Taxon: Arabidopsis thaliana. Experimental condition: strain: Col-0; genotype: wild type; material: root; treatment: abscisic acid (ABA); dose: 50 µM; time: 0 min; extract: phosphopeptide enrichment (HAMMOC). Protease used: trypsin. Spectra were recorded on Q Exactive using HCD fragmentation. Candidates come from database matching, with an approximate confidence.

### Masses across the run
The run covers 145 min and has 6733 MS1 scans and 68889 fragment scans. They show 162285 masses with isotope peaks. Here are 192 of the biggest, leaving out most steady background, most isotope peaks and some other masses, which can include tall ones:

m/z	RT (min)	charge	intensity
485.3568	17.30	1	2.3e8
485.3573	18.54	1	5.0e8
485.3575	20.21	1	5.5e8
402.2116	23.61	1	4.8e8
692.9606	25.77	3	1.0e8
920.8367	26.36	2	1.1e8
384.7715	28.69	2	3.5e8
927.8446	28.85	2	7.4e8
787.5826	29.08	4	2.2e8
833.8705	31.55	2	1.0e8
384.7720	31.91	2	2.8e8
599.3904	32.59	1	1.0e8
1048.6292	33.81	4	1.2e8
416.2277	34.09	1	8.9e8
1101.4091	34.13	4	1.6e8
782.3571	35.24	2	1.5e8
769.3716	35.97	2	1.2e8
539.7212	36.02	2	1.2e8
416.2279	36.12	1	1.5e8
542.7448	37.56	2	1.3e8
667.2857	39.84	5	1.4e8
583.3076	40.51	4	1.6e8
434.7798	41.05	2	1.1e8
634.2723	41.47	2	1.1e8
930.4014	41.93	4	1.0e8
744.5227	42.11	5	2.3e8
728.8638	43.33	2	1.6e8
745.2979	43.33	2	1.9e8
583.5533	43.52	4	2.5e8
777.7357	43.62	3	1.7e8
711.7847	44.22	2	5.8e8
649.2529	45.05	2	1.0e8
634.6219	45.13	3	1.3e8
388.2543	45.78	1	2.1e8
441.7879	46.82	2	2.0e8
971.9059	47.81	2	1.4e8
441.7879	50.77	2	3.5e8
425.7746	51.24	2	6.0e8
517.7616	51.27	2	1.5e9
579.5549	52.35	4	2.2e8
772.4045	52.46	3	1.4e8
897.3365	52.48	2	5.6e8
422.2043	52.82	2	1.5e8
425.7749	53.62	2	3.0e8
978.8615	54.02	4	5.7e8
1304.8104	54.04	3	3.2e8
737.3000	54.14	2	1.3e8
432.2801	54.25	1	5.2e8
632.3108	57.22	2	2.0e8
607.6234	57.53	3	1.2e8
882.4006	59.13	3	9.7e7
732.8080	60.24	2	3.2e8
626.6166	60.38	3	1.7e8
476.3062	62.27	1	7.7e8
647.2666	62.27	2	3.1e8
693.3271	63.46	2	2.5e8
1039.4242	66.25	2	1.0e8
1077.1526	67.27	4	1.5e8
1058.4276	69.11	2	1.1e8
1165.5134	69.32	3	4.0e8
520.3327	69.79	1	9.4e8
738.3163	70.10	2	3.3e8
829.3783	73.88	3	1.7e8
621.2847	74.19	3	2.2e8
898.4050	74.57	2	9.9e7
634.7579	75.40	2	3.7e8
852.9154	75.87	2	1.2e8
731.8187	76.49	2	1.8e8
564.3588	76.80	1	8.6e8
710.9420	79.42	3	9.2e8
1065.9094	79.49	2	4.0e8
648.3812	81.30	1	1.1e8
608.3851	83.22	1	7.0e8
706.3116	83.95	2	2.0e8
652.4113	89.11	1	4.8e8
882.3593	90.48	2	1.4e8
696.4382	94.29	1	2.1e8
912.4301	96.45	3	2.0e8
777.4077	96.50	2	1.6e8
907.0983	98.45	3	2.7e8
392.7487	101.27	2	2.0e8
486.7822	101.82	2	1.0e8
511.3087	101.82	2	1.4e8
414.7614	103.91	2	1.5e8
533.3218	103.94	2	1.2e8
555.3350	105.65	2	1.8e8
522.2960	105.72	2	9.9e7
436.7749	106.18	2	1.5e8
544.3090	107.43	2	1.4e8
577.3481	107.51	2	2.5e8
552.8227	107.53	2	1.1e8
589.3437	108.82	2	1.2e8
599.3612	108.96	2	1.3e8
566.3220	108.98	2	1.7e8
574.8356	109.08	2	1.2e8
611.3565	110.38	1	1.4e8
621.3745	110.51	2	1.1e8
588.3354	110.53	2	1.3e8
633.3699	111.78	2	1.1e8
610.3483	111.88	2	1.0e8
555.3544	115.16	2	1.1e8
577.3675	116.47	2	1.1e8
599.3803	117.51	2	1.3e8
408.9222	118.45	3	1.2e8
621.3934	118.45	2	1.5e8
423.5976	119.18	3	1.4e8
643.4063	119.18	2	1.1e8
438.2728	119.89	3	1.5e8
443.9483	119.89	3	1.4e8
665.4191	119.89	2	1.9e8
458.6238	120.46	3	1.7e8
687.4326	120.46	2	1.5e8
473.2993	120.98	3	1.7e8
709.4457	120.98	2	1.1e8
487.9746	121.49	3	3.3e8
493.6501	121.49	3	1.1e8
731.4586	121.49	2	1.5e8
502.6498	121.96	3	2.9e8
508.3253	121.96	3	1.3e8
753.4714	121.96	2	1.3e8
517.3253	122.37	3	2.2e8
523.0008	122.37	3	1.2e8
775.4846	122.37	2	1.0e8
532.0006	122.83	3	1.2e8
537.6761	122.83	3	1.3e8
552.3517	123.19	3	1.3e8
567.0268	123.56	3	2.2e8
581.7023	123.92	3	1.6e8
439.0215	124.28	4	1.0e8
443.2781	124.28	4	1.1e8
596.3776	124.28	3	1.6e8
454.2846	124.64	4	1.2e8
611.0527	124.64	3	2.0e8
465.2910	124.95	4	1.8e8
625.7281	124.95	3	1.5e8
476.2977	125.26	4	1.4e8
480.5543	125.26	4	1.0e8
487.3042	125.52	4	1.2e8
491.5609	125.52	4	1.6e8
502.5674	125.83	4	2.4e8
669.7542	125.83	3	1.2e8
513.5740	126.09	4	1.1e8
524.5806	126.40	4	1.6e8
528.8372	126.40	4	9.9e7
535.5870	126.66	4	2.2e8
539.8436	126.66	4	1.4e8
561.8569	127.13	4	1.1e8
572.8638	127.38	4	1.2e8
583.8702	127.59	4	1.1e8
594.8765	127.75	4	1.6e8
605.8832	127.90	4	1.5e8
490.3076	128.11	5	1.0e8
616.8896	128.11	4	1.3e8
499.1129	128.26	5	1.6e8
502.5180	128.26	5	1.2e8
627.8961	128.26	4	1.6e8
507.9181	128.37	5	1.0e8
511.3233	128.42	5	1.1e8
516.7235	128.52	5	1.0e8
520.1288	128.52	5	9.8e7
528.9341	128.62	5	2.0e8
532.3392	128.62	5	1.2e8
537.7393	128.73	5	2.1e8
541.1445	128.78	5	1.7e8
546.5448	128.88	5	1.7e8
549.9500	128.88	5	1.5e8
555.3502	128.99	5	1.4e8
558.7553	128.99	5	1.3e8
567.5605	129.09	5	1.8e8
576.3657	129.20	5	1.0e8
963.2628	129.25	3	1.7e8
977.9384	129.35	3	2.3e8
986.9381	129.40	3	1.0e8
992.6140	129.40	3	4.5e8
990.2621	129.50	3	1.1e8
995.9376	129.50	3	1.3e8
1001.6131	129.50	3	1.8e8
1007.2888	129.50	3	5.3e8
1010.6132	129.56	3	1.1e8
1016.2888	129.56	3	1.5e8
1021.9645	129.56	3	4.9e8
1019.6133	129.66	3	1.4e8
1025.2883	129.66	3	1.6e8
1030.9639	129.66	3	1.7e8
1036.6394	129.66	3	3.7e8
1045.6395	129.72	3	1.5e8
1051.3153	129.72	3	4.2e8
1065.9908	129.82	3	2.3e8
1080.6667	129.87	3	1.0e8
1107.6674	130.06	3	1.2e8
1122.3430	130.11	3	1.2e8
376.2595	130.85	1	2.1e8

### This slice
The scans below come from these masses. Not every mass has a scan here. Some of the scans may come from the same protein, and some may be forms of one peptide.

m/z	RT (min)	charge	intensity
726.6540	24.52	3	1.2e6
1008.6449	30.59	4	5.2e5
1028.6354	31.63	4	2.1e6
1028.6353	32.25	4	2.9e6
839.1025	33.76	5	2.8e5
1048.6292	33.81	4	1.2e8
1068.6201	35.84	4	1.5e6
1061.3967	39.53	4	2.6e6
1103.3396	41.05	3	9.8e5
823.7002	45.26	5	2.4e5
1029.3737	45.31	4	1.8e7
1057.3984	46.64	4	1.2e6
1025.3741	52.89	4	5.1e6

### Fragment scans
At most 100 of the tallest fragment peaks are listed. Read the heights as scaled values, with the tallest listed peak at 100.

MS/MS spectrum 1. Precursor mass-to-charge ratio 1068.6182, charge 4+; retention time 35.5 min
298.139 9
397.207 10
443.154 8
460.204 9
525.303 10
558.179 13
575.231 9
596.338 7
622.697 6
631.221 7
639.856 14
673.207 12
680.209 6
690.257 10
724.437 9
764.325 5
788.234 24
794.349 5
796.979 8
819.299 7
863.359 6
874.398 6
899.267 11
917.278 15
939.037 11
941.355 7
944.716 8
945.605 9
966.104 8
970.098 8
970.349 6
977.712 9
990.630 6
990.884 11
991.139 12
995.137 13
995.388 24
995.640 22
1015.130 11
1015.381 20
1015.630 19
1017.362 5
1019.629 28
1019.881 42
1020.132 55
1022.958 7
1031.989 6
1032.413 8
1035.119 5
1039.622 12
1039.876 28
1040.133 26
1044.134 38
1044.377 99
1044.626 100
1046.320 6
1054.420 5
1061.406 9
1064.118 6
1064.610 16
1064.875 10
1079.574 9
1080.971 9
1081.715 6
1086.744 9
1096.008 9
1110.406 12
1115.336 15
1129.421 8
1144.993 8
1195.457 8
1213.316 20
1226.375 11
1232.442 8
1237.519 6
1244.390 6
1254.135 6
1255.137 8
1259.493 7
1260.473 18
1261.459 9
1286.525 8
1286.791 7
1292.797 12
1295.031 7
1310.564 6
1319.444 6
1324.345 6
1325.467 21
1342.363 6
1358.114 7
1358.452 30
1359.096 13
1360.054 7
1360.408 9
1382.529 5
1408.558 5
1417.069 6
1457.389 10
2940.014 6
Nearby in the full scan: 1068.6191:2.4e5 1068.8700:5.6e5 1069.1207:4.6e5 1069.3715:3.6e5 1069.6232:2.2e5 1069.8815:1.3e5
Possible peptides:
1. AKPAEVKPAEEKPES[+79.9663]DEEDES[+79.9663]DDEDES[+79.9663]EEDDDS[+79.9663]EK, fair, 80%
Source protein: Histone deacetylase HDT2 (HDT2, Q56WH4), if the peptide is right
Labelled peaks: 298.139 = PAE internal | 397.207 = PAEV internal | 443.154 = y3 | 460.204 = y4-H3PO4 | 525.303 = PAEVK internal | 558.179 = y4 | 575.231 = y5-H3PO4 | 596.338 = b6 | 622.697 = y10-H3PO4++ | 639.856 = b12++ | 673.207 = y5 | 680.209 = y11-H3PO4++ | 690.257 = y6-H3PO4 | 724.437 = b7 | 788.234 = y6 | 819.299 = y7-H3PO4 | 899.267 = y7-H2O | 917.278 = y7 | 939.037 = b24+++ | 1022.958 = b18++ | 1044.134 = parent-H3PO4++++ | 1044.377 = parent-H3PO4++++ M+1 | 1044.626 = parent-H3PO4++++ M+2 | 1046.320 = y8 | 1064.118 = parent-H2O++++ | 1096.008 = b20-H3PO4++ | 1115.336 = y9-H3PO4 | 1144.993 = b20++ | 1213.316 = y9 | 1244.390 = y10-H3PO4 | 1324.345 = y10-H2O | 1342.363 = y10 | 1358.114 = y33+++ | 1358.452 = y33+++ M+1 | 1457.389 = y11

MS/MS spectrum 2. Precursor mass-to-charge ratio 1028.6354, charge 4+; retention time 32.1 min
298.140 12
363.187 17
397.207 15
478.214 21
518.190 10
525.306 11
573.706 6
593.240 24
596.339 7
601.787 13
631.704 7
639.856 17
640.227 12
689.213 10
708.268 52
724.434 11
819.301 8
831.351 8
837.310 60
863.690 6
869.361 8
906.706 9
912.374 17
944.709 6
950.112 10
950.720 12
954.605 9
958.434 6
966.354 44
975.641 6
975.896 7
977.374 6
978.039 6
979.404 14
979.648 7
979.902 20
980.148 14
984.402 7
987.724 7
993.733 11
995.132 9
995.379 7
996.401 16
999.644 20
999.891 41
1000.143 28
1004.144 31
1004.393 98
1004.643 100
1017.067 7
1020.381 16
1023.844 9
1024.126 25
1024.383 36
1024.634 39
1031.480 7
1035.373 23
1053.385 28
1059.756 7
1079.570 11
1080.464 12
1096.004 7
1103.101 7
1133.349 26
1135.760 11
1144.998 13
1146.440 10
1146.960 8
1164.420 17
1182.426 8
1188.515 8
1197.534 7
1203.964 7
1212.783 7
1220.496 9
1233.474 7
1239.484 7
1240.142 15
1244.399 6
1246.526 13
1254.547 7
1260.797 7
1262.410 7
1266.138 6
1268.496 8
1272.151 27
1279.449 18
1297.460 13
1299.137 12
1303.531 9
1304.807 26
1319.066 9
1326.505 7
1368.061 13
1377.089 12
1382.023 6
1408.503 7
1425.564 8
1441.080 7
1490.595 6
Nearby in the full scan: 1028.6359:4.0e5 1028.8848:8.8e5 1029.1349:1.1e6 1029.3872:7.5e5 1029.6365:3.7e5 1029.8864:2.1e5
Possible peptides:
1. AKPAEVKPAEEKPES[+79.9663]DEEDESDDEDES[+79.9663]EEDDDSEK, firm, 98%
Source protein: Histone deacetylase HDT2 (HDT2, Q56WH4)
Labelled peaks: 298.140 = PAE internal | 363.187 = y3 | 397.207 = PAEV internal | 478.214 = y4 | 518.190 = y9-H3PO4++ | 525.306 = PAEVK internal | 593.240 = y5 | 596.339 = b6 | 631.704 = y10++ | 639.856 = b12++ | 640.227 = y11-H3PO4++ | 689.213 = y11++ | 708.268 = y6 | 724.434 = b7 | 819.301 = y7-H2O | 837.310 = y7 | 869.361 = b23+++ | 912.374 = b24+++ | 950.720 = b25+++ | 958.434 = b17++ | 966.354 = y8 | 993.733 = b26+++ | 1004.144 = parent-H3PO4++++ | 1004.393 = parent-H3PO4++++ M+1 | 1004.643 = parent-H3PO4++++ M+2 | 1024.126 = parent-H2O++++ | 1024.383 = parent-NH3++++ | 1024.634 = parent-NH3++++ M+1 | 1031.480 = b19-H3PO4++ | 1035.373 = y9-H3PO4 | 1080.464 = b19++ | 1096.004 = b20-H3PO4++ | 1133.349 = y9 | 1144.998 = b20++ | 1164.420 = y10-H3PO4 | 1188.515 = b21++ | 1244.399 = y10-H2O | 1254.547 = b23-H3PO4++ | 1262.410 = y10 | 1279.449 = b33+++ | 1303.531 = b23++ | 1304.807 = y33+++ | 1319.066 = b24-H3PO4++ | 1368.061 = b24++ | 1408.503 = y12-H3PO4 | 1425.564 = b25++

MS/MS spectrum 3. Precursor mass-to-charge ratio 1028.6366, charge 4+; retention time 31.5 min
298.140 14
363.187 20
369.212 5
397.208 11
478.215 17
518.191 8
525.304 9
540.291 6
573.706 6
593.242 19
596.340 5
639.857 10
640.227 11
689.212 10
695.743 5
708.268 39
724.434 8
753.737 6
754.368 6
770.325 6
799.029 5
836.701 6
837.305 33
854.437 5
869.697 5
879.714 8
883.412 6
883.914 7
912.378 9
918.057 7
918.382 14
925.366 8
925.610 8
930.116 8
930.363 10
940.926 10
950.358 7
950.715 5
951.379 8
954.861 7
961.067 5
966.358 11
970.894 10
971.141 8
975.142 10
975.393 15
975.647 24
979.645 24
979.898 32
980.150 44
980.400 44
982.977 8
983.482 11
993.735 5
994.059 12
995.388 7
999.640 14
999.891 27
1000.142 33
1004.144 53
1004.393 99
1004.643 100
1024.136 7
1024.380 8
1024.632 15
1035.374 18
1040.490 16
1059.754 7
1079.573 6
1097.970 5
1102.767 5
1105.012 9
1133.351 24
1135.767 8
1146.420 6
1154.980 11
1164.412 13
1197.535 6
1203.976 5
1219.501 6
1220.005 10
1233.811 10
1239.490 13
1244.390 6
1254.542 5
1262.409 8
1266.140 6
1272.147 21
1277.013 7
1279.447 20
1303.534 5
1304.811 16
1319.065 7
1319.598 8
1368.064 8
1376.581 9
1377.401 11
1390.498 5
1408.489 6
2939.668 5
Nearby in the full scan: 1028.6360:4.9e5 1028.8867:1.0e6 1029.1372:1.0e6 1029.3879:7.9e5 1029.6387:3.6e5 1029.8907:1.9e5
The same precursor as scan 2. A modification may sit on another residue here, which would move the fragments between the two sites. Shared peaks include scan 2's y5, y6, y7, y8, y9, y10, y11++ and y33+++.
Possible peptides:
1. AKPAEVKPAEEKPESDEEDES[+79.9663]DDEDES[+79.9663]EEDDDSEK, firm, 99%
Source protein: Histone deacetylase HDT2 (HDT2, Q56WH4)
Labelled peaks: 298.140 = PAE internal | 363.187 = y3 | 397.208 = PAEV internal | 478.215 = y4 | 518.191 = y9-H3PO4++ | 525.304 = PAEVK internal | 593.242 = y5 | 596.340 = b6 | 639.857 = b12++ | 640.227 = y11-H3PO4++ | 689.212 = y11++ | 708.268 = y6 | 724.434 = b7 | 753.737 = y12++ | 837.305 = y7 | 912.378 = b24+++ | 950.715 = b25+++ | 966.358 = y8 | 982.977 = b18++ | 983.482 = b18++ M+1 | 993.735 = b26+++ | 1004.144 = parent-H3PO4++++ | 1004.393 = parent-H3PO4++++ M+1 | 1004.643 = parent-H3PO4++++ M+2 | 1024.136 = parent-H2O++++ | 1024.380 = parent-NH3++++ | 1024.632 = parent-NH3++++ M+1 | 1035.374 = y9-H3PO4 | 1040.490 = b19++ | 1105.012 = b20++ | 1133.351 = y9 | 1164.412 = y10-H3PO4 | 1244.390 = y10-H2O | 1254.542 = b23-H3PO4++ | 1262.409 = y10 | 1279.447 = b33+++ | 1303.534 = b23++ | 1304.811 = y33+++ | 1319.065 = b24-H3PO4++ | 1368.064 = b24++ | 1376.581 = b25-H3PO4++ | 1408.489 = y12-H3PO4

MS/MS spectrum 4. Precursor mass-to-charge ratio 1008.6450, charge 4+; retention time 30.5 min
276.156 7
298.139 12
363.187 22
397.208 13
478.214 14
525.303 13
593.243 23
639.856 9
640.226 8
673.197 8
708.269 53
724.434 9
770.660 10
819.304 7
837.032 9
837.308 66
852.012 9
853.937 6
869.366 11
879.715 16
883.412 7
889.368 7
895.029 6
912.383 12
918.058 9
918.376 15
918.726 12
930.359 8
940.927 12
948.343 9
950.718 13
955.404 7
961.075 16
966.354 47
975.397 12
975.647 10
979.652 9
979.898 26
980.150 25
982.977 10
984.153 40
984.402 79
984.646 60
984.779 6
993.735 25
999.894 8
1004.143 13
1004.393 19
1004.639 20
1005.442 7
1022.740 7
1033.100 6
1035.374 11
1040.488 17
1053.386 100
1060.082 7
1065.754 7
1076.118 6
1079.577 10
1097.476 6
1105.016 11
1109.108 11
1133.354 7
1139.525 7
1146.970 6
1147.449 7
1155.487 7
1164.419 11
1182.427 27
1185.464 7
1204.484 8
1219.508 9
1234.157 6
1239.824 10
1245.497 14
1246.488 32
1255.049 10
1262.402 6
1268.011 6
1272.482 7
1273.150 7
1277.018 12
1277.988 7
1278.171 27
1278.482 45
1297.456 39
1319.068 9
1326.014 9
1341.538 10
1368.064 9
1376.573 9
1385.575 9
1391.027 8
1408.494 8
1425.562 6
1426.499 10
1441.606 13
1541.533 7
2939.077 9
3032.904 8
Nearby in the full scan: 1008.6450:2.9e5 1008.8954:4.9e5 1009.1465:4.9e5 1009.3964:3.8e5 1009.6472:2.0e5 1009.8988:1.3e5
Compared with scan 2, the neutral mass is about 79.96 Da lighter. Recurring here: that scan's b25+++, b26+++, y3, y4, y5, y6, y7 and y8. Shifted by that mass, divided by the ion's charge: scan 2's b19++ to 1040.488, b20++ to 1105.016, y9 to 1053.386, y10 to 1182.427.
Possible peptides:
1. AKPAEVKPAEEKPESDEEDES[+79.9663]DDEDESEEDDDSEK, firm, 99%
Source protein: Histone deacetylase HDT2 (HDT2, Q56WH4)
Labelled peaks: 276.156 = y2 | 298.139 = PAE internal | 363.187 = y3 | 397.208 = PAEV internal | 478.214 = y4 | 525.303 = PAEVK internal | 593.243 = y5 | 639.856 = b12++ | 640.226 = y11-H2O++ | 708.269 = y6 | 724.434 = b7 | 819.304 = y7-H2O | 837.308 = y7 | 853.937 = b16++ | 869.366 = b23+++ | 912.383 = b24+++ | 948.343 = y8-H2O | 950.718 = b25+++ | 966.354 = y8 | 982.977 = b18++ | 984.153 = parent-H3PO4++++ | 984.402 = parent-H3PO4++++ M+1 | 984.646 = parent-H3PO4++++ M+2 | 993.735 = b26+++ | 1004.143 = parent-H2O++++ | 1004.393 = parent-NH3++++ | 1004.639 = parent-NH3++++ M+1 | 1022.740 = b27+++ | 1035.374 = y9-H2O | 1040.488 = b19++ | 1053.386 = y9 | 1065.754 = b28+++ | 1105.016 = b20++ | 1139.525 = b21-H3PO4++ | 1164.419 = y10-H2O | 1182.427 = y10 | 1185.464 = b31+++ | 1297.456 = y11 | 1319.068 = b24-H3PO4++ | 1368.064 = b24++ | 1376.573 = b25-H3PO4++ | 1408.494 = y12-H2O | 1425.562 = b25++ | 1426.499 = y12 | 1541.533 = y13

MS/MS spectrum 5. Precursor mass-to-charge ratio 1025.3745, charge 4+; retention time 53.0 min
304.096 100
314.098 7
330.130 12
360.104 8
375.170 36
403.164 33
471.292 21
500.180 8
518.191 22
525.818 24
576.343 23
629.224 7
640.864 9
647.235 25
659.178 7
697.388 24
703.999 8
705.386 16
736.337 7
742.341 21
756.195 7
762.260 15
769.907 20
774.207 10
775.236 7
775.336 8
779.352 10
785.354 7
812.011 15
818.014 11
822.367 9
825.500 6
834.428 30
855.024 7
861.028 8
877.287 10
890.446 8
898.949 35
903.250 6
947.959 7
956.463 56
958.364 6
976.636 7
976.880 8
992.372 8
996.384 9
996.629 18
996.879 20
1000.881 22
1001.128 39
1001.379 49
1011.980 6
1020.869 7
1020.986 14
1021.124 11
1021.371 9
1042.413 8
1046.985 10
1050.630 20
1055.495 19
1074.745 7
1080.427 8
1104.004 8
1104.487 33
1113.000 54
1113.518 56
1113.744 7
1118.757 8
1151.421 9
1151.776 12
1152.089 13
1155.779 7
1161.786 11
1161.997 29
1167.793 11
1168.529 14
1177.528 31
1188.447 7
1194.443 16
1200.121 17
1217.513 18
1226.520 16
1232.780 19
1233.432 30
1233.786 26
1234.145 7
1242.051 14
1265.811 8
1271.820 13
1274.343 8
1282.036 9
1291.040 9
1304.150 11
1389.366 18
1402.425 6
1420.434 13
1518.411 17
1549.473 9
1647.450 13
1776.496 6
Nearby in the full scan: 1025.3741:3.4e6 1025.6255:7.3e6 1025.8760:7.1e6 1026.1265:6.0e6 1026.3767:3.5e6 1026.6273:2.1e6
Possible peptides:
1. GMDVDEDDS[+79.9663]DDDEEEDS[+79.9663]EDEEEEETPKKPEPINK, firm, 99%
Source protein: Histone deacetylase HDT2 (HDT2, Q56WH4)
Labelled peaks: 304.096 = b3 | 330.130 = DVD internal | 360.104 = DED internal | 375.170 = a4 | 403.164 = b4 | 471.292 = y4 | 500.180 = b5-H2O | 518.191 = b5 | 525.818 = y9++ | 576.343 = y10++ | 629.224 = b6-H2O | 640.864 = y11++ | 647.235 = b6 | 697.388 = y6 | 705.386 = y12++ | 762.260 = b7 | 769.907 = y13++ | 818.014 = y20+++ | 834.428 = y14++ | 861.028 = y21+++ | 877.287 = b8 | 898.949 = y15++ | 956.463 = y16++ | 1000.881 = parent-H3PO4++++ | 1001.128 = parent-H3PO4++++ M+1 | 1001.379 = parent-H3PO4++++ M+2 | 1011.980 = y17-H2O++ | 1020.869 = parent-H2O++++ | 1020.986 = y17++ | 1021.124 = parent-NH3++++ | 1021.371 = parent-NH3++++ M+1 | 1050.630 = y9 | 1055.495 = y18-H3PO4++ | 1074.745 = y26+++ | 1104.487 = y18++ | 1113.000 = y19-H3PO4++ | 1151.421 = y28+++ | 1161.997 = y19++ | 1177.528 = y20-H3PO4++ | 1194.443 = y29+++ | 1217.513 = y20-H2O++ | 1226.520 = y20++ | 1232.780 = y30+++ | 1242.051 = y21-H3PO4++ | 1265.811 = y31+++ | 1274.343 = b11 | 1282.036 = y21-H2O++ | 1291.040 = y21++ | 1304.150 = y32+++ | 1389.366 = b12 | 1420.434 = b13-H3PO4 | 1518.411 = b13 | 1549.473 = b14-H3PO4 | 1647.450 = b14 | 1776.496 = b15

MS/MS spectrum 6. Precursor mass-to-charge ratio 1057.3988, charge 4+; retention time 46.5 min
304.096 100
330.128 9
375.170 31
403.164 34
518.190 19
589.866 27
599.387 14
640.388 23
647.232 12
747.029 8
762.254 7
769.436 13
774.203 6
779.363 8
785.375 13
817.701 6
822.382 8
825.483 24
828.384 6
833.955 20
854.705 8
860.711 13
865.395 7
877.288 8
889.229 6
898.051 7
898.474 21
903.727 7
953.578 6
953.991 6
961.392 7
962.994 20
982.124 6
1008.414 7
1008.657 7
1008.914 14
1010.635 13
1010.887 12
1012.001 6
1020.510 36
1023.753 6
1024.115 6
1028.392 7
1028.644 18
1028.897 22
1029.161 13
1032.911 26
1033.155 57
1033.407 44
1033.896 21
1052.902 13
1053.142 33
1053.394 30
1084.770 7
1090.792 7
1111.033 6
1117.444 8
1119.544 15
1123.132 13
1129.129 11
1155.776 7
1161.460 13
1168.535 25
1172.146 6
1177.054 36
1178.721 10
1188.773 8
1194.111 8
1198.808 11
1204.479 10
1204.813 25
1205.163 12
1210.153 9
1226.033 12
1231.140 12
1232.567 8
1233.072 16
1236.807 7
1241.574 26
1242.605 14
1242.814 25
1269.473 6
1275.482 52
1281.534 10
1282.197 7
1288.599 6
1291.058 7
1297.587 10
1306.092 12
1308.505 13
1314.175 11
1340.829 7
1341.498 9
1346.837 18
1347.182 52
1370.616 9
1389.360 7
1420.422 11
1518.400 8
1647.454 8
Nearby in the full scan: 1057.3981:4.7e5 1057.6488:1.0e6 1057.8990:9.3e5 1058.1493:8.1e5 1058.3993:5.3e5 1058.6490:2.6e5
Against scan 5, the neutral mass is about 128.10 Da heavier. Shared peaks include that scan's b4, b5, b6, b7, b8, b12, b13 and b14. Shifted by that mass, divided by the ion's charge: that scan's y4 to 599.387 (y5 here), y6 to 825.483 (y7 here), y9 to 1178.721 (y10 here), y9++ to 589.866 (y10++ here), y10++ to 640.388 (y11++ here).
Possible peptides:
1. GMDVDEDDS[+79.9663]DDDEEEDS[+79.9663]EDEEEEETPKKPEPINKK, firm, 99%
Source protein: Histone deacetylase HDT2 (HDT2, Q56WH4)
Labelled peaks: 304.096 = b3 | 330.128 = DVD internal | 375.170 = a4 | 403.164 = b4 | 518.190 = b5 | 589.866 = y10++ | 599.387 = y5 | 640.388 = y11++ | 647.232 = b6 | 762.254 = b7 | 769.436 = y13++ | 779.363 = y19+++ | 817.701 = y20+++ | 825.483 = y7 | 833.955 = y14++ | 860.711 = y21+++ | 877.288 = b8 | 898.474 = y15++ | 903.727 = y22+++ | 953.578 = y8 | 953.991 = y16-H2O++ | 962.994 = y16++ | 1012.001 = y17-NH3++ | 1020.510 = y17++ | 1032.911 = parent-H3PO4++++ | 1033.155 = parent-H3PO4++++ M+1 | 1033.407 = parent-H3PO4++++ M+2 | 1052.902 = parent-H2O++++ | 1053.142 = parent-NH3++++ | 1053.394 = parent-NH3++++ M+1 | 1117.444 = y27+++ | 1119.544 = y19-H3PO4++ | 1155.776 = y28+++ | 1168.535 = y19++ | 1177.054 = y20-H3PO4++ | 1178.721 = y10 | 1194.111 = y29+++ | 1226.033 = y20++ | 1241.574 = y21-H3PO4++ | 1275.482 = y31+++ | 1306.092 = y22-H3PO4++ | 1308.505 = y32+++ | 1346.837 = y33+++ | 1347.182 = y33+++ M+1 | 1370.616 = y23-H3PO4++ | 1389.360 = b12 | 1420.422 = b13-H3PO4 | 1518.400 = b13 | 1647.454 = b14

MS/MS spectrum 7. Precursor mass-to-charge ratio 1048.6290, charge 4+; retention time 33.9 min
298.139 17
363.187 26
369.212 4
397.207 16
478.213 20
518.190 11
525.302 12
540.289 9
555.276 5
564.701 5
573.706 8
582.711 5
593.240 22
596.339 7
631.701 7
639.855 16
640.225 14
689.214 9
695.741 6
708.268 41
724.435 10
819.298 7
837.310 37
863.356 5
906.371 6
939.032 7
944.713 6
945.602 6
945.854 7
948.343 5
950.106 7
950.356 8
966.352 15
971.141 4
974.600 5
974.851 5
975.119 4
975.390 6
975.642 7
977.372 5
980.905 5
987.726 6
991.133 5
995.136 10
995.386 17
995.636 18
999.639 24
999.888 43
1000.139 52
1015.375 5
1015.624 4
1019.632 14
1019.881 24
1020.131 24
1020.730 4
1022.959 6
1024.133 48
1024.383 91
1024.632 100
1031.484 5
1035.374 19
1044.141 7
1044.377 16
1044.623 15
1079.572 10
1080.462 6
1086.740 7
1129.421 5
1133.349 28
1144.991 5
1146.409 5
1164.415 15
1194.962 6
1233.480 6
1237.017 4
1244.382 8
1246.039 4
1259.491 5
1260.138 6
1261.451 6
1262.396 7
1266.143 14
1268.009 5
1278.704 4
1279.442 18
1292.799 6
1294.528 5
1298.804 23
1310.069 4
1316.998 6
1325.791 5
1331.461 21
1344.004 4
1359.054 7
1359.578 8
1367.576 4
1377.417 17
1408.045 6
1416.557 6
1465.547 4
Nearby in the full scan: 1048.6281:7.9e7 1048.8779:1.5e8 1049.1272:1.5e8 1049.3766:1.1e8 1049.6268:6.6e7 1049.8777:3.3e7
Relative to scan 3, this peptide measures about 79.97 Da heavier. Shared peaks include scan 3's y4, y5, y6, y7, y8, y9, y10 and y11++. Moved by the same mass, divided by the ion's charge: that scan's b18++ to 1022.959, b19++ to 1080.462, b20++ to 1144.991, b24++ to 1408.045, b24+++ to 939.032.
Possible peptides:
1. AKPAEVKPAEEKPES[+79.9663]DEEDES[+79.9663]DDEDES[+79.9663]EEDDDSEK, good, 90%
Source protein: Histone deacetylase HDT2 (HDT2, Q56WH4)
Labelled peaks: 298.139 = PAE internal | 363.187 = y3 | 397.207 = PAEV internal | 478.213 = y4 | 518.190 = y9-H3PO4++ | 525.302 = PAEVK internal | 555.276 = PAEEK internal | 582.711 = y10-H3PO4++ | 593.240 = y5 | 596.339 = b6 | 631.701 = y10++ | 639.855 = b12++ | 640.225 = y11-H3PO4++ | 689.214 = y11++ | 708.268 = y6 | 724.435 = b7 | 819.298 = y7-H2O | 837.310 = y7 | 939.032 = b24+++ | 948.343 = y8-H2O | 966.352 = y8 | 977.372 = b25+++ | 1022.959 = b18++ | 1024.133 = parent-H3PO4++++ | 1024.383 = parent-H3PO4++++ M+1 | 1024.632 = parent-H3PO4++++ M+2 | 1031.484 = b19-H3PO4++ | 1035.374 = y9-H3PO4 | 1044.377 = parent-NH3++++ | 1044.623 = parent-NH3++++ M+1 | 1080.462 = b19++ | 1133.349 = y9 | 1144.991 = b20++ | 1164.415 = y10-H3PO4 | 1237.017 = b22-H3PO4++ | 1244.382 = y10-H2O | 1262.396 = y10 | 1278.704 = b12 | 1279.442 = y11-H3PO4 | 1294.528 = b23-H3PO4++ | 1331.461 = y33+++ | 1359.054 = b24-H3PO4++ | 1377.417 = y11 | 1408.045 = b24++ | 1416.557 = b25-H3PO4++ | 1465.547 = b25++

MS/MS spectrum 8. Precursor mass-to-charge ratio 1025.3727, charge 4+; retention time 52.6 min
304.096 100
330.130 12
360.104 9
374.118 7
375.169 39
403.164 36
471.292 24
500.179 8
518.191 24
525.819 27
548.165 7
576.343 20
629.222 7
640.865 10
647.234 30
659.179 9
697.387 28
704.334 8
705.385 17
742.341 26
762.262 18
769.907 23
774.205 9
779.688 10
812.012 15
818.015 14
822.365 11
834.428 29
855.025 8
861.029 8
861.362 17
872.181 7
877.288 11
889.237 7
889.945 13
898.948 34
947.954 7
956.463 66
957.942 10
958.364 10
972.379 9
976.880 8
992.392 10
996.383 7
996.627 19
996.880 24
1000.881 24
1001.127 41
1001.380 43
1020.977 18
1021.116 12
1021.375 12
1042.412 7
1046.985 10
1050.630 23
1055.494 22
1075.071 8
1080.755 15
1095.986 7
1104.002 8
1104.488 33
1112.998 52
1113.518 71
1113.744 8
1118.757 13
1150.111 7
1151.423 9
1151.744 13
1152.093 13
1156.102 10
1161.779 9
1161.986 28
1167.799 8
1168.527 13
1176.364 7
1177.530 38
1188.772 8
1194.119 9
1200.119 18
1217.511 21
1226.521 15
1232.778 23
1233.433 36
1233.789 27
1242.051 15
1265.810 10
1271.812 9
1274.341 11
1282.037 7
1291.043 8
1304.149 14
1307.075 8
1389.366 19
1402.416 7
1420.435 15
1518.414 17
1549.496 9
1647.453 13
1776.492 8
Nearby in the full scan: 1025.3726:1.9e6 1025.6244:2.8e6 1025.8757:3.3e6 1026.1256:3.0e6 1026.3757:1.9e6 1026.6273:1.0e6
Same precursor as scan 5 and at about the same time. Shared peaks include scan 5's y20++, y20+++, y21++, y21+++, y28+++, y30+++, y31+++ and y32+++.
Possible peptides:
1. GMDVDEDDS[+79.9663]DDDEEEDS[+79.9663]EDEEEEETPKKPEPINK, firm, 99%
Source protein: Histone deacetylase HDT2 (HDT2, Q56WH4)
Labelled peaks: 304.096 = b3 | 330.130 = DVD internal | 360.104 = DED internal | 374.118 = DEE internal | 375.169 = a4 | 403.164 = b4 | 471.292 = y4 | 500.179 = b5-H2O | 518.191 = b5 | 525.819 = y9++ | 576.343 = y10++ | 629.222 = b6-H2O | 640.865 = y11++ | 647.234 = b6 | 697.387 = y6 | 705.385 = y12++ | 762.262 = b7 | 769.907 = y13++ | 818.015 = y20+++ | 834.428 = y14++ | 861.029 = y21+++ | 861.362 = y21+++ M+1 | 877.288 = b8 | 889.945 = y15-H2O++ | 898.948 = y15++ | 947.954 = y16-NH3++ | 956.463 = y16++ | 1000.881 = parent-H3PO4++++ | 1001.127 = parent-H3PO4++++ M+1 | 1001.380 = parent-H3PO4++++ M+2 | 1020.977 = y17++ | 1021.116 = parent-NH3++++ | 1021.375 = parent-NH3++++ M+1 | 1050.630 = y9 | 1055.494 = y18-H3PO4++ | 1104.488 = y18++ | 1112.998 = y19-H3PO4++ | 1151.423 = y28+++ | 1176.364 = b11-H3PO4 | 1177.530 = y20-H3PO4++ | 1217.511 = y20-H2O++ | 1226.521 = y20++ | 1232.778 = y30+++ | 1242.051 = y21-H3PO4++ | 1265.810 = y31+++ | 1274.341 = b11 | 1282.037 = y21-H2O++ | 1291.043 = y21++ | 1304.149 = y32+++ | 1389.366 = b12 | 1420.435 = b13-H3PO4 | 1518.414 = b13 | 1647.453 = b14 | 1776.492 = b15

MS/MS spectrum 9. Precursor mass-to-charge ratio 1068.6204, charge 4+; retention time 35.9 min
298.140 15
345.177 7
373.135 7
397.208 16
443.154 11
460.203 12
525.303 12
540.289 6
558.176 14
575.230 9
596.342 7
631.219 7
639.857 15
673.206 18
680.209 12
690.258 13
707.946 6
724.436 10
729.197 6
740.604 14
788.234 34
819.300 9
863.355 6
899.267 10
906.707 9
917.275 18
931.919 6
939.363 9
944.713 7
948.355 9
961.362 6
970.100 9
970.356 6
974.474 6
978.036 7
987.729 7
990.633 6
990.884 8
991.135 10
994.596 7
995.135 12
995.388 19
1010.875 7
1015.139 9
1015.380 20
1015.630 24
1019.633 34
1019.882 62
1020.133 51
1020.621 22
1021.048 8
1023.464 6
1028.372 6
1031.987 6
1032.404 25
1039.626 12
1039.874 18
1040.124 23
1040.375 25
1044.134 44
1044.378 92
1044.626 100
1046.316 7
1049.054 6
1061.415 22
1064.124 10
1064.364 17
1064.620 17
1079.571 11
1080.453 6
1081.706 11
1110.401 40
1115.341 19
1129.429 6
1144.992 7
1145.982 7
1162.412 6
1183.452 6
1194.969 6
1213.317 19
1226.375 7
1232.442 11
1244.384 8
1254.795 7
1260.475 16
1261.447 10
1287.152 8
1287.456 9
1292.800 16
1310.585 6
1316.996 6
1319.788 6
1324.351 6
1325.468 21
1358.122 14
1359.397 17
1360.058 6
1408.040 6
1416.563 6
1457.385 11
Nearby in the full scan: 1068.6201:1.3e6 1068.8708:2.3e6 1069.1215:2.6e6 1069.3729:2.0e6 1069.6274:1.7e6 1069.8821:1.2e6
Relative to scan 7, this peptide measures about 79.97 Da heavier. Recurring here: scan 7's b6, b7, b12++, b20++ and b24++. Moved by the same mass: scan 7's y3 to 443.154, y4 to 558.176, y5 to 673.206, y6 to 788.234, y7 to 917.275.
Possible peptides:
1. AKPAEVKPAEEKPES[+79.9663]DEEDES[+79.9663]DDEDES[+79.9663]EEDDDS[+79.9663]EK, fair, 75%
Source protein: Histone deacetylase HDT2 (HDT2, Q56WH4), if the peptide is right
Labelled peaks: 298.140 = PAE internal | 345.177 = y3-H3PO4 | 397.208 = PAEV internal | 443.154 = y3 | 460.203 = y4-H3PO4 | 525.303 = PAEVK internal | 558.176 = y4 | 575.230 = y5-H3PO4 | 596.342 = b6 | 639.857 = b12++ | 673.206 = y5 | 680.209 = y11-H3PO4++ | 690.258 = y6-H3PO4 | 724.436 = b7 | 729.197 = y11++ | 788.234 = y6 | 819.300 = y7-H3PO4 | 899.267 = y7-H2O | 917.275 = y7 | 1044.134 = parent-H3PO4++++ | 1044.378 = parent-H3PO4++++ M+1 | 1044.626 = parent-H3PO4++++ M+2 | 1046.316 = y8 | 1064.124 = parent-H2O++++ | 1064.364 = parent-NH3++++ | 1064.620 = parent-NH3++++ M+1 | 1115.341 = y9-H3PO4 | 1144.992 = b20++ | 1213.317 = y9 | 1244.384 = y10-H3PO4 | 1324.351 = y10-H2O | 1358.122 = y33+++ | 1359.397 = y11-H3PO4 | 1408.040 = b24++ | 1416.563 = b25-H3PO4++ | 1457.385 = y11

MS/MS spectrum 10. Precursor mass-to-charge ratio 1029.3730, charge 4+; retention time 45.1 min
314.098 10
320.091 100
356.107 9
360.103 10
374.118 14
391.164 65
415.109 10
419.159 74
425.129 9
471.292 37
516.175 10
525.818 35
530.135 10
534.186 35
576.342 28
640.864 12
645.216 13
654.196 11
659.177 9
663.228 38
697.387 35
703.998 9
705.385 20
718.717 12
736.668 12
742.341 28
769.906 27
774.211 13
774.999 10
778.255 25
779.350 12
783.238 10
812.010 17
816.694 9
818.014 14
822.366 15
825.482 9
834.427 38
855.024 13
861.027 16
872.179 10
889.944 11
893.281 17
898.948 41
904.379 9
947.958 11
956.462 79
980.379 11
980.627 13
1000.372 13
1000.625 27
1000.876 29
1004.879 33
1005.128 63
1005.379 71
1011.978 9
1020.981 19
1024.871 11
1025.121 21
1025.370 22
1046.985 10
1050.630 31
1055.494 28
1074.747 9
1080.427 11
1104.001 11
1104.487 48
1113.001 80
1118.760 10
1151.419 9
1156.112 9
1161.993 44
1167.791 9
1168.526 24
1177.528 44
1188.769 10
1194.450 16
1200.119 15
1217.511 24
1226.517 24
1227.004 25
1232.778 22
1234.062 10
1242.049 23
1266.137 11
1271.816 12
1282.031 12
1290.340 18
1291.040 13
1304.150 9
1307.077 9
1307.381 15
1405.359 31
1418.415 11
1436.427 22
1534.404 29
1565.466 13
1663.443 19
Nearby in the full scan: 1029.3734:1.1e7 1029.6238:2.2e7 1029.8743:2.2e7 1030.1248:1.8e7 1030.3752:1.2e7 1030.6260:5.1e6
Relative to scan 5, the neutral mass is about 15.99 Da heavier. The peaks in common include that scan's y19++, y20++, y20+++, y21++, y21+++, y28+++, y30+++ and y32+++. Moved by the same mass: scan 5's b3 to 320.091, b4 to 419.159, b5 to 534.186, b6 to 663.228, b7 to 778.255.
Possible peptides:
1. GM[+15.9949]DVDEDDS[+79.9663]DDDEEEDS[+79.9663]EDEEEEETPKKPEPINK, firm, 99%
Source protein: Histone deacetylase HDT2 (HDT2, Q56WH4)
Labelled peaks: 320.091 = b3 | 356.107 = DEE-H2O internal | 360.103 = DED internal | 374.118 = DEE internal | 391.164 = a4 | 419.159 = b4 | 471.292 = y4 | 516.175 = b5-H2O | 525.818 = y9++ | 534.186 = b5 | 576.342 = y10++ | 640.864 = y11++ | 645.216 = b6-H2O | 663.228 = b6 | 697.387 = y6 | 705.385 = y12++ | 769.906 = y13++ | 774.999 = y19+++ | 778.255 = b7 | 818.014 = y20+++ | 825.482 = y7 | 834.427 = y14++ | 861.027 = y21+++ | 889.944 = y15-H2O++ | 893.281 = b8 | 898.948 = y15++ | 956.462 = y16++ | 1004.879 = parent-H3PO4++++ | 1005.128 = parent-H3PO4++++ M+1 | 1005.379 = parent-H3PO4++++ M+2 | 1011.978 = y17-H2O++ | 1020.981 = y17++ | 1024.871 = parent-H2O++++ | 1025.121 = parent-NH3++++ | 1025.370 = parent-NH3++++ M+1 | 1050.630 = y9 | 1055.494 = y18-H3PO4++ | 1104.487 = y18++ | 1113.001 = y19-H3PO4++ | 1151.419 = y28+++ | 1161.993 = y19++ | 1177.528 = y20-H3PO4++ | 1217.511 = y20-H2O++ | 1226.517 = y20++ | 1232.778 = y30+++ | 1242.049 = y21-H3PO4++ | 1282.031 = y21-H2O++ | 1290.340 = b11 | 1291.040 = y21++ | 1304.150 = y32+++ | 1307.381 = b12-H3PO4 | 1405.359 = b12 | 1436.427 = b13-H3PO4 | 1534.404 = b13 | 1565.466 = b14-H3PO4 | 1663.443 = b14

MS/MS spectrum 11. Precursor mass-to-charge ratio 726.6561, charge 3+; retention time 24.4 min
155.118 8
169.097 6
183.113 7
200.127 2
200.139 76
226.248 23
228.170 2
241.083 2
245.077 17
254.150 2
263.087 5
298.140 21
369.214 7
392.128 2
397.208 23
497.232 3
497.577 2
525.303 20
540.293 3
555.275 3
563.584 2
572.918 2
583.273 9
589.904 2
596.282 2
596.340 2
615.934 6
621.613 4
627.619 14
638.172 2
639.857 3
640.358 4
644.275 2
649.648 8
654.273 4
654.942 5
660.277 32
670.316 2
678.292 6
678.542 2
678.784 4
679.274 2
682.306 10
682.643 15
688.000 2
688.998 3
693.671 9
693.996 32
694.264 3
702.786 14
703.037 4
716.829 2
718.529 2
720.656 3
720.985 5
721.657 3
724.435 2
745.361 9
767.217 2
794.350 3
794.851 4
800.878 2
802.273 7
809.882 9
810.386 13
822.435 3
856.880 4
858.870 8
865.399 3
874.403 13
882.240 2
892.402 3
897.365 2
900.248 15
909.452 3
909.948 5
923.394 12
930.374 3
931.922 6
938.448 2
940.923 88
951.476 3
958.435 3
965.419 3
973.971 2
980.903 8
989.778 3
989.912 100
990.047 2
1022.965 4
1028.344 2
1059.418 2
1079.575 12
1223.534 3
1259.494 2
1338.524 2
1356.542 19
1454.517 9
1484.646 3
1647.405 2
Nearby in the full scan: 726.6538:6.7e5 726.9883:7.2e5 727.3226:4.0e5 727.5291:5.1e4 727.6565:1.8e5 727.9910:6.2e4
Compared with scan 2, this peptide measures about 1933.57 Da lighter. Recurring here: scan 2's b6, b7, b12++ and b17++. Shifted by that mass, divided by the ion's charge: scan 2's y33+++ to 660.277 (y17+++ here).
Possible peptides:
1. AKPAEVKPAEEKPES[+79.9663]DEED, firm, 99%
Source protein: Histone deacetylase HDT2 (HDT2, Q56WH4)
Labelled peaks: 169.097 = PA internal | 183.113 = b2-NH3 | 200.139 = b2 | 228.170 = VK internal | 245.077 = y2-H2O | 263.087 = y2 | 298.140 = PAE internal | 392.128 = y3 | 397.208 = PAEV internal | 525.303 = PAEVK internal | 555.275 = PAEEK internal | 596.340 = b6 | 638.172 = PES[+79.9663]DE internal | 639.857 = b12++ | 640.358 = b12++ M+1 | 660.277 = y17+++ | 693.996 = parent-H3PO4+++ | 720.656 = parent-H2O+++ | 720.985 = parent-NH3+++ | 724.435 = b7 | 767.217 = PES[+79.9663]DEE internal | 802.273 = y7-H3PO4 | 856.880 = y15-H3PO4++ | 882.240 = y7-H2O | 892.402 = y16-H3PO4++ | 900.248 = y7 | 909.452 = b17-H3PO4++ | 909.948 = b17-H3PO4++ M+1 | 930.374 = y8-H3PO4 | 940.923 = y17-H3PO4++ | 958.435 = b17++ | 973.971 = b18-H3PO4++ | 980.903 = y17-H2O++ | 989.912 = y17++ | 1022.965 = b18++ | 1028.344 = y8 | 1059.418 = y9-H3PO4 | 1259.494 = y11-H3PO4 | 1356.542 = y12-H3PO4 | 1454.517 = y12 | 1484.646 = y13-H3PO4

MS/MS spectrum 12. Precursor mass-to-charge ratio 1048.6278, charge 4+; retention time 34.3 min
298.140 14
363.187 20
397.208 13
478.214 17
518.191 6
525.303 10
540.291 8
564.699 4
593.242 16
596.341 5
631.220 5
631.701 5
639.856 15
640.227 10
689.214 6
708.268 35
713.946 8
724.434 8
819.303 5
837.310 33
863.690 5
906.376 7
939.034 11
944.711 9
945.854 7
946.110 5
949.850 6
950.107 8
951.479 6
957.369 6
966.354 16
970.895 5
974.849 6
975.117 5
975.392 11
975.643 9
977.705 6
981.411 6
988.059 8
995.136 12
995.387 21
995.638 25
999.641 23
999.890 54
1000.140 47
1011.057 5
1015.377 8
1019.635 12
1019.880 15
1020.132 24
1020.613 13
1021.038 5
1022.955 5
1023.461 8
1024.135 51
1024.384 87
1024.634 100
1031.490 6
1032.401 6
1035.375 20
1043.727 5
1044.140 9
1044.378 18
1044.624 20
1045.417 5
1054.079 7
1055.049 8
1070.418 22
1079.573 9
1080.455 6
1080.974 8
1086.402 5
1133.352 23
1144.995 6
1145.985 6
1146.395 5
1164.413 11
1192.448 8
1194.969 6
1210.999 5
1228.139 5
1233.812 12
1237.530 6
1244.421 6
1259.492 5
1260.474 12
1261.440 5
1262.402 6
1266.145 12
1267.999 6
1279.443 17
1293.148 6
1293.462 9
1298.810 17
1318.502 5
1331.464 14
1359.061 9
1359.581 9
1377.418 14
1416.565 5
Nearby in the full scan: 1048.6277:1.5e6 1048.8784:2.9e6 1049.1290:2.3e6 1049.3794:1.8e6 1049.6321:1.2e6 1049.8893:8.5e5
The same precursor as scan 7 and at about the same time. Shared peaks include that scan's y7, y8, y9, y10, y10++, y11, y11++ and y33+++.
Possible peptides:
1. AKPAEVKPAEEKPES[+79.9663]DEEDES[+79.9663]DDEDES[+79.9663]EEDDDSEK, fair, 80%
Source protein: Histone deacetylase HDT2 (HDT2, Q56WH4), if the peptide is right
Labelled peaks: 298.140 = PAE internal | 363.187 = y3 | 397.208 = PAEV internal | 478.214 = y4 | 518.191 = y9-H3PO4++ | 525.303 = PAEVK internal | 593.242 = y5 | 596.341 = b6 | 631.701 = y10++ | 639.856 = b12++ | 640.227 = y11-H3PO4++ | 689.214 = y11++ | 708.268 = y6 | 724.434 = b7 | 819.303 = y7-H2O | 837.310 = y7 | 939.034 = b24+++ | 966.354 = y8 | 1022.955 = b18++ | 1023.461 = b18++ M+1 | 1024.135 = parent-H3PO4++++ | 1024.384 = parent-H3PO4++++ M+1 | 1024.634 = parent-H3PO4++++ M+2 | 1031.490 = b19-H3PO4++ | 1035.375 = y9-H3PO4 | 1044.378 = parent-NH3++++ | 1044.624 = parent-NH3++++ M+1 | 1133.352 = y9 | 1144.995 = b20++ | 1164.413 = y10-H3PO4 | 1262.402 = y10 | 1279.443 = y11-H3PO4 | 1331.464 = y33+++ | 1359.061 = b24-H3PO4++ | 1377.418 = y11 | 1416.565 = b25-H3PO4++

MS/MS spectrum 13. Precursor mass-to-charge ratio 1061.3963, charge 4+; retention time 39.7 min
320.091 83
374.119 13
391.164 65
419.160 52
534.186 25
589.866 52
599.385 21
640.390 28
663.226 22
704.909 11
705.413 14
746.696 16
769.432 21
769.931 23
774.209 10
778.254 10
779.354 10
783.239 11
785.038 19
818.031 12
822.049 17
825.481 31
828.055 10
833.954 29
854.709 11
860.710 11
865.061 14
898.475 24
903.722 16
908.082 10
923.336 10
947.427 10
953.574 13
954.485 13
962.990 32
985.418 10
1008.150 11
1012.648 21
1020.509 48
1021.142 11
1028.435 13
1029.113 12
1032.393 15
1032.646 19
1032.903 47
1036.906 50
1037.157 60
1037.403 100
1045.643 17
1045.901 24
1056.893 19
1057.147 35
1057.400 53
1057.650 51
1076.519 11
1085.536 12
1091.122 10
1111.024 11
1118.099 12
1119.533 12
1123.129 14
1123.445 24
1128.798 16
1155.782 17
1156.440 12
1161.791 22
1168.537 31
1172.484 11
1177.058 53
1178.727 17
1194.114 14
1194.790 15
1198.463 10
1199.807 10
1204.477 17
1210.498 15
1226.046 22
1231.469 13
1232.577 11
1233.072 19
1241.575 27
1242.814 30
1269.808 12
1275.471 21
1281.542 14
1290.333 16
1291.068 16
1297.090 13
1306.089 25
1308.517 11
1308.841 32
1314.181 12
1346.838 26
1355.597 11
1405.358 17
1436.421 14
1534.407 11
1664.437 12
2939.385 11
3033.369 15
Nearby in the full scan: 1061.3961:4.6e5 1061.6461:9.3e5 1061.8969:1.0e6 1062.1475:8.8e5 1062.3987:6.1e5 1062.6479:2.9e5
Relative to scan 6, this peptide measures about 15.99 Da heavier. Shared peaks include that scan's y19+++, y20++, y21+++, y22+++, y28+++, y29+++, y31+++ and y33+++. Shifted by that mass: that scan's b3 to 320.091, b4 to 419.160, b5 to 534.186, b6 to 663.226, b7 to 778.254.
Possible peptides:
1. GM[+15.9949]DVDEDDS[+79.9663]DDDEEEDS[+79.9663]EDEEEEETPKKPEPINKK, firm, 99%
Source protein: Histone deacetylase HDT2 (HDT2, Q56WH4)
Labelled peaks: 320.091 = b3 | 374.119 = DEE internal | 391.164 = a4 | 419.160 = b4 | 534.186 = b5 | 589.866 = y10++ | 599.385 = y5 | 640.390 = y11++ | 663.226 = b6 | 704.909 = y12++ | 705.413 = y12++ M+1 | 769.432 = y13++ | 769.931 = y13++ M+1 | 778.254 = b7 | 779.354 = y19+++ | 825.481 = y7 | 833.954 = y14++ | 860.710 = y21+++ | 898.475 = y15++ | 903.722 = y22+++ | 953.574 = y8 | 954.485 = y16-NH3++ | 962.990 = y16++ | 1020.509 = y17++ | 1036.906 = parent-H3PO4++++ | 1037.157 = parent-H3PO4++++ M+1 | 1037.403 = parent-H3PO4++++ M+2 | 1056.893 = parent-H2O++++ | 1057.147 = parent-NH3++++ | 1057.400 = parent-NH3++++ M+1 | 1057.650 = parent-NH3++++ M+2 | 1076.519 = y18-NH3++ | 1119.533 = y19-H3PO4++ | 1155.782 = y28+++ | 1168.537 = y19++ | 1177.058 = y20-H3PO4++ | 1178.727 = y10 | 1194.114 = y29+++ | 1226.046 = y20++ | 1241.575 = y21-H3PO4++ | 1275.471 = y31+++ | 1290.333 = b11 | 1306.089 = y22-H3PO4++ | 1346.838 = y33+++ | 1405.358 = b12 | 1436.421 = b13-H3PO4 | 1534.407 = b13

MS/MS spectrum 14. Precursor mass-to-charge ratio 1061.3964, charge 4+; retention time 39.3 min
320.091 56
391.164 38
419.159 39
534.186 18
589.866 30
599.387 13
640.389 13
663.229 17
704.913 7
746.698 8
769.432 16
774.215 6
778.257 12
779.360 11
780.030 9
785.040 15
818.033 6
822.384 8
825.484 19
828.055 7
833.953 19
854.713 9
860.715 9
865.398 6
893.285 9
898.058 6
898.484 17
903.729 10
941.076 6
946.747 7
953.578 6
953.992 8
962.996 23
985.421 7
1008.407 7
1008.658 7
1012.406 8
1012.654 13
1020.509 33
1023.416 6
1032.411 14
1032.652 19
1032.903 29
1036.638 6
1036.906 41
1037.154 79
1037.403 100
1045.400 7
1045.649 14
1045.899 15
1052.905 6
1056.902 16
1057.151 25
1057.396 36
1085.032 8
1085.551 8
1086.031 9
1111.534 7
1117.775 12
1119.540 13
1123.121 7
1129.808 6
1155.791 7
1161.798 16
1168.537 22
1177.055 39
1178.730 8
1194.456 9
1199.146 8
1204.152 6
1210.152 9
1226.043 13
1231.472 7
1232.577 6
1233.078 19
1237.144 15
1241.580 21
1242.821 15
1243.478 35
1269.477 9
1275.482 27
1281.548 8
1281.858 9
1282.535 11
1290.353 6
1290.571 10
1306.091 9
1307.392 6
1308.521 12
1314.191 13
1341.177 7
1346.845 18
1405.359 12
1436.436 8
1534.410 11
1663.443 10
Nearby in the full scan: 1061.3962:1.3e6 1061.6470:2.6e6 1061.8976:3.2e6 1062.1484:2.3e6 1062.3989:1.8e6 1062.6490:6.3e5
Same precursor as scan 13 and at about the same time. Recurring here: scan 13's y19++, y19+++, y20++, y21+++, y22+++, y28+++, y31+++ and y33+++.
Possible peptides:
1. GM[+15.9949]DVDEDDS[+79.9663]DDDEEEDS[+79.9663]EDEEEEETPKKPEPINKK, firm, 99%
Source protein: Histone deacetylase HDT2 (HDT2, Q56WH4)
Labelled peaks: 320.091 = b3 | 391.164 = a4 | 419.159 = b4 | 534.186 = b5 | 589.866 = y10++ | 599.387 = y5 | 640.389 = y11++ | 663.229 = b6 | 704.913 = y12++ | 769.432 = y13++ | 778.257 = b7 | 779.360 = y19+++ | 825.484 = y7 | 833.953 = y14++ | 860.715 = y21+++ | 893.285 = b8 | 898.484 = y15++ | 903.729 = y22+++ | 946.747 = y23+++ | 953.578 = y8 | 953.992 = y16-H2O++ | 962.996 = y16++ | 1020.509 = y17++ | 1023.416 = y25+++ | 1036.906 = parent-H3PO4++++ | 1037.154 = parent-H3PO4++++ M+1 | 1037.403 = parent-H3PO4++++ M+2 | 1045.400 = parent-CH4SO++++ | 1045.649 = parent-CH4SO++++ M+1 | 1045.899 = parent-CH4SO++++ M+2 | 1056.902 = parent-H2O++++ | 1057.151 = parent-NH3++++ | 1057.396 = parent-NH3++++ M+1 | 1085.032 = y18++ | 1119.540 = y19-H3PO4++ | 1155.791 = y28+++ | 1168.537 = y19++ | 1177.055 = y20-H3PO4++ | 1178.730 = y10 | 1226.043 = y20++ | 1237.144 = y30+++ | 1241.580 = y21-H3PO4++ | 1275.482 = y31+++ | 1281.548 = y21-H2O++ | 1290.353 = b11 | 1290.571 = y21++ | 1306.091 = y22-H3PO4++ | 1307.392 = b12-H3PO4 | 1346.845 = y33+++ | 1405.359 = b12 | 1436.436 = b13-H3PO4 | 1534.410 = b13 | 1663.443 = b14

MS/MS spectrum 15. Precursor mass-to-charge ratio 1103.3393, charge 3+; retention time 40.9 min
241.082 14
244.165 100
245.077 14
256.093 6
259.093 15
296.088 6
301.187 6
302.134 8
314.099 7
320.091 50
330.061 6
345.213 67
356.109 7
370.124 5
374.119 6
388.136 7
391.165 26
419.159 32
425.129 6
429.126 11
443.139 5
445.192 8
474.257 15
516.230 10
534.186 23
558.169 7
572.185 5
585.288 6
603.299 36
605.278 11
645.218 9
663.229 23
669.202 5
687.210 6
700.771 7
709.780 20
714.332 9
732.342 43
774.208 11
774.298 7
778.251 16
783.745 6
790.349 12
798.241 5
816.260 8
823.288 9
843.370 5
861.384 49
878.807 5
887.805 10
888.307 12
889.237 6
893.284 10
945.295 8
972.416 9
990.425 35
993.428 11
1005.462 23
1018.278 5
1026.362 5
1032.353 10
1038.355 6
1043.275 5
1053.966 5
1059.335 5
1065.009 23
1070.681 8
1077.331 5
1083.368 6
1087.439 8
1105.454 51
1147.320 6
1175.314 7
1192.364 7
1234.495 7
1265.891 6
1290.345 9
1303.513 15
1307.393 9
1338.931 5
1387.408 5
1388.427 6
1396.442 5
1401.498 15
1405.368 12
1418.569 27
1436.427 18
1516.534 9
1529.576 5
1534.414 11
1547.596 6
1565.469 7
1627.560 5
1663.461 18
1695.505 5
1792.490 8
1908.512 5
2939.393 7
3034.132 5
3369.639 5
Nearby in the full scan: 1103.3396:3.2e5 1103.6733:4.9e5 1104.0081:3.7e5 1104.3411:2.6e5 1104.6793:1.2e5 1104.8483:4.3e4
Against scan 10, the neutral mass is about 806.47 Da lighter. Recurring here: scan 10's b5, b6, b7, b8, b11, b12, b13 and b14. Moved by the same mass, divided by the ion's charge: that scan's y9 to 244.165 (y2 here), y20++ to 823.288 (y13++ here), y21++ to 887.805 (y14++ here).
Possible peptides:
1. GM[+15.9949]DVDEDDS[+79.9663]DDDEEEDS[+79.9663]EDEEEEETPK, firm, 99%
Source protein: Histone deacetylase HDT2 (HDT2, Q56WH4)
Labelled peaks: 241.082 = EE-H2O internal | 244.165 = y2 | 245.077 = DE internal | 256.093 = b3-CH4SO | 259.093 = EE internal | 320.091 = b3 | 345.213 = y3 | 356.109 = DEE-H2O internal | 370.124 = EEE-H2O internal | 374.119 = DEE internal | 388.136 = EEE internal | 391.165 = a4 | 419.159 = b4 | 474.257 = y4 | 534.186 = b5 | 585.288 = y5-H2O | 603.299 = y5 | 645.218 = b6-H2O | 663.229 = b6 | 709.780 = y12-H3PO4++ | 714.332 = y6-H2O | 732.342 = y6 | 774.298 = y13-H3PO4++ | 778.251 = b7 | 823.288 = y13++ | 843.370 = y7-H2O | 861.384 = y7 | 878.807 = y14-H2O++ | 887.805 = y14++ | 888.307 = y14++ M+1 | 893.284 = b8 | 972.416 = y8-H2O | 990.425 = y8 | 1070.681 = parent-H3PO4+++ | 1077.331 = b10-H3PO4 | 1087.439 = y9-H2O | 1105.454 = y9 | 1147.320 = a10 | 1175.314 = b10 | 1192.364 = b11-H3PO4 | 1234.495 = y10 | 1265.891 = y20++ | 1290.345 = b11 | 1303.513 = y11-H3PO4 | 1307.393 = b12-H3PO4 | 1338.931 = y22-H3PO4++ | 1396.442 = y23-H3PO4++ | 1401.498 = y11 | 1405.368 = b12 | 1436.427 = b13-H3PO4 | 1516.534 = y12 | 1534.414 = b13 | 1547.596 = y13-H3PO4 | 1565.469 = b14-H3PO4 | 1627.560 = y13-H2O | 1663.461 = b14 | 1792.490 = b15

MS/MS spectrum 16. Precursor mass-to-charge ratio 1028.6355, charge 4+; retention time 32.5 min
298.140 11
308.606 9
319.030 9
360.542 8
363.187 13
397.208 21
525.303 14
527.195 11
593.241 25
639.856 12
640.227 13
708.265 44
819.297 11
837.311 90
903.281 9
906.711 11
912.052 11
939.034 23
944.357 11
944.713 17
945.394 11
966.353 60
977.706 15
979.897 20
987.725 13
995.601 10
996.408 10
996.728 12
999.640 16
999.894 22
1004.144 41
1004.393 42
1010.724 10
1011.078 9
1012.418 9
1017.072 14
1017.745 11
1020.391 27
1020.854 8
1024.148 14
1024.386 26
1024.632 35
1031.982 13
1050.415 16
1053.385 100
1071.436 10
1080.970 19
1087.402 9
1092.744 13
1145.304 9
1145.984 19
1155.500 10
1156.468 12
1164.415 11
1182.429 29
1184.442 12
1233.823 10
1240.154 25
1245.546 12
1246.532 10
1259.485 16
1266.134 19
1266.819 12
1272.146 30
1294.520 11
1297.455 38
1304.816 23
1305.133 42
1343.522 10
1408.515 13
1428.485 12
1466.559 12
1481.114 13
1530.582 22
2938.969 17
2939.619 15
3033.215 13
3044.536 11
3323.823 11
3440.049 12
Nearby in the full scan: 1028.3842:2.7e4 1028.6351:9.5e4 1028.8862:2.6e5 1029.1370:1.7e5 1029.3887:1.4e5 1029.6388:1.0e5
The same precursor as scan 2 and at about the same time. A modification may sit on another residue here, which would move the fragments between the two sites. The peaks in common include scan 2's b12++, y3, y5, y6, y7 and y8.
Possible peptides:
1. AKPAEVKPAEEKPES[+79.9663]DEEDES[+79.9663]DDEDESEEDDDSEK, good, 90%
Source protein: Histone deacetylase HDT2 (HDT2, Q56WH4)
Labelled peaks: 298.140 = PAE internal | 363.187 = y3 | 397.208 = PAEV internal | 525.303 = PAEVK internal | 527.195 = y9++ | 593.241 = y5 | 639.856 = b12++ | 640.227 = y11-H2O++ | 708.265 = y6 | 819.297 = y7-H2O | 837.311 = y7 | 903.281 = y15-H2O++ | 939.034 = b24+++ | 966.353 = y8 | 1004.144 = parent-H3PO4++++ | 1004.393 = parent-H3PO4++++ M+1 | 1020.391 = b26+++ | 1024.386 = parent-NH3++++ | 1024.632 = parent-NH3++++ M+1 | 1053.385 = y9 | 1164.415 = y10-H2O | 1182.429 = y10 | 1297.455 = y11 | 1343.522 = b23++

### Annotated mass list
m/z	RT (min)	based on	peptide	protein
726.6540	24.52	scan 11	AKPAEVKPAEEKPES[+79.9663]DEED	HDT2
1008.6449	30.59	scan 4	AKPAEVKPAEEKPESDEEDES[+79.9663]DDEDESEEDDDSEK	HDT2
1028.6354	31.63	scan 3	AKPAEVKPAEEKPESDEEDES[+79.9663]DDEDES[+79.9663]EEDDDSEK	HDT2
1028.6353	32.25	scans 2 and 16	AKPAEVKPAEEKPES[+79.9663]DEEDESDDEDES[+79.9663]EEDDDSEK	HDT2
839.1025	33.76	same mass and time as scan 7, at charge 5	AKPAEVKPAEEKPES[+79.9663]DEEDES[+79.9663]DDEDES[+79.9663]EEDDDSEK	HDT2
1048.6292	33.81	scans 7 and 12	AKPAEVKPAEEKPES[+79.9663]DEEDES[+79.9663]DDEDES[+79.9663]EEDDDSEK	HDT2
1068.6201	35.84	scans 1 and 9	AKPAEVKPAEEKPES[+79.9663]DEEDES[+79.9663]DDEDES[+79.9663]EEDDDS[+79.9663]EK (uncertain)	HDT2, if the peptide is right
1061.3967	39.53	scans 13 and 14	GM[+15.9949]DVDEDDS[+79.9663]DDDEEEDS[+79.9663]EDEEEEETPKKPEPINKK	HDT2
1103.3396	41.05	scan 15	GM[+15.9949]DVDEDDS[+79.9663]DDDEEEDS[+79.9663]EDEEEEETPK	HDT2
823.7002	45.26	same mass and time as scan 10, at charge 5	GM[+15.9949]DVDEDDS[+79.9663]DDDEEEDS[+79.9663]EDEEEEETPKKPEPINK	HDT2
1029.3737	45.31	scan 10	GM[+15.9949]DVDEDDS[+79.9663]DDDEEEDS[+79.9663]EDEEEEETPKKPEPINK	HDT2
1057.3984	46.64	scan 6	GMDVDEDDS[+79.9663]DDDEEEDS[+79.9663]EDEEEEETPKKPEPINKK	HDT2
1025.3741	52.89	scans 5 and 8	GMDVDEDDS[+79.9663]DDDEEEDS[+79.9663]EDEEEEETPKKPEPINK	HDT2

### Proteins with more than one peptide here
- Scans 2, 3, 4, 5, 6, 7, 8, 10, 11, 13, 14, 15 and 16: 5 peptides of Histone deacetylase HDT2 (HDT2, Q56WH4). These scans cover residues 140-209 of its 306 residues. Scans 1, 9 and 12 may belong here too.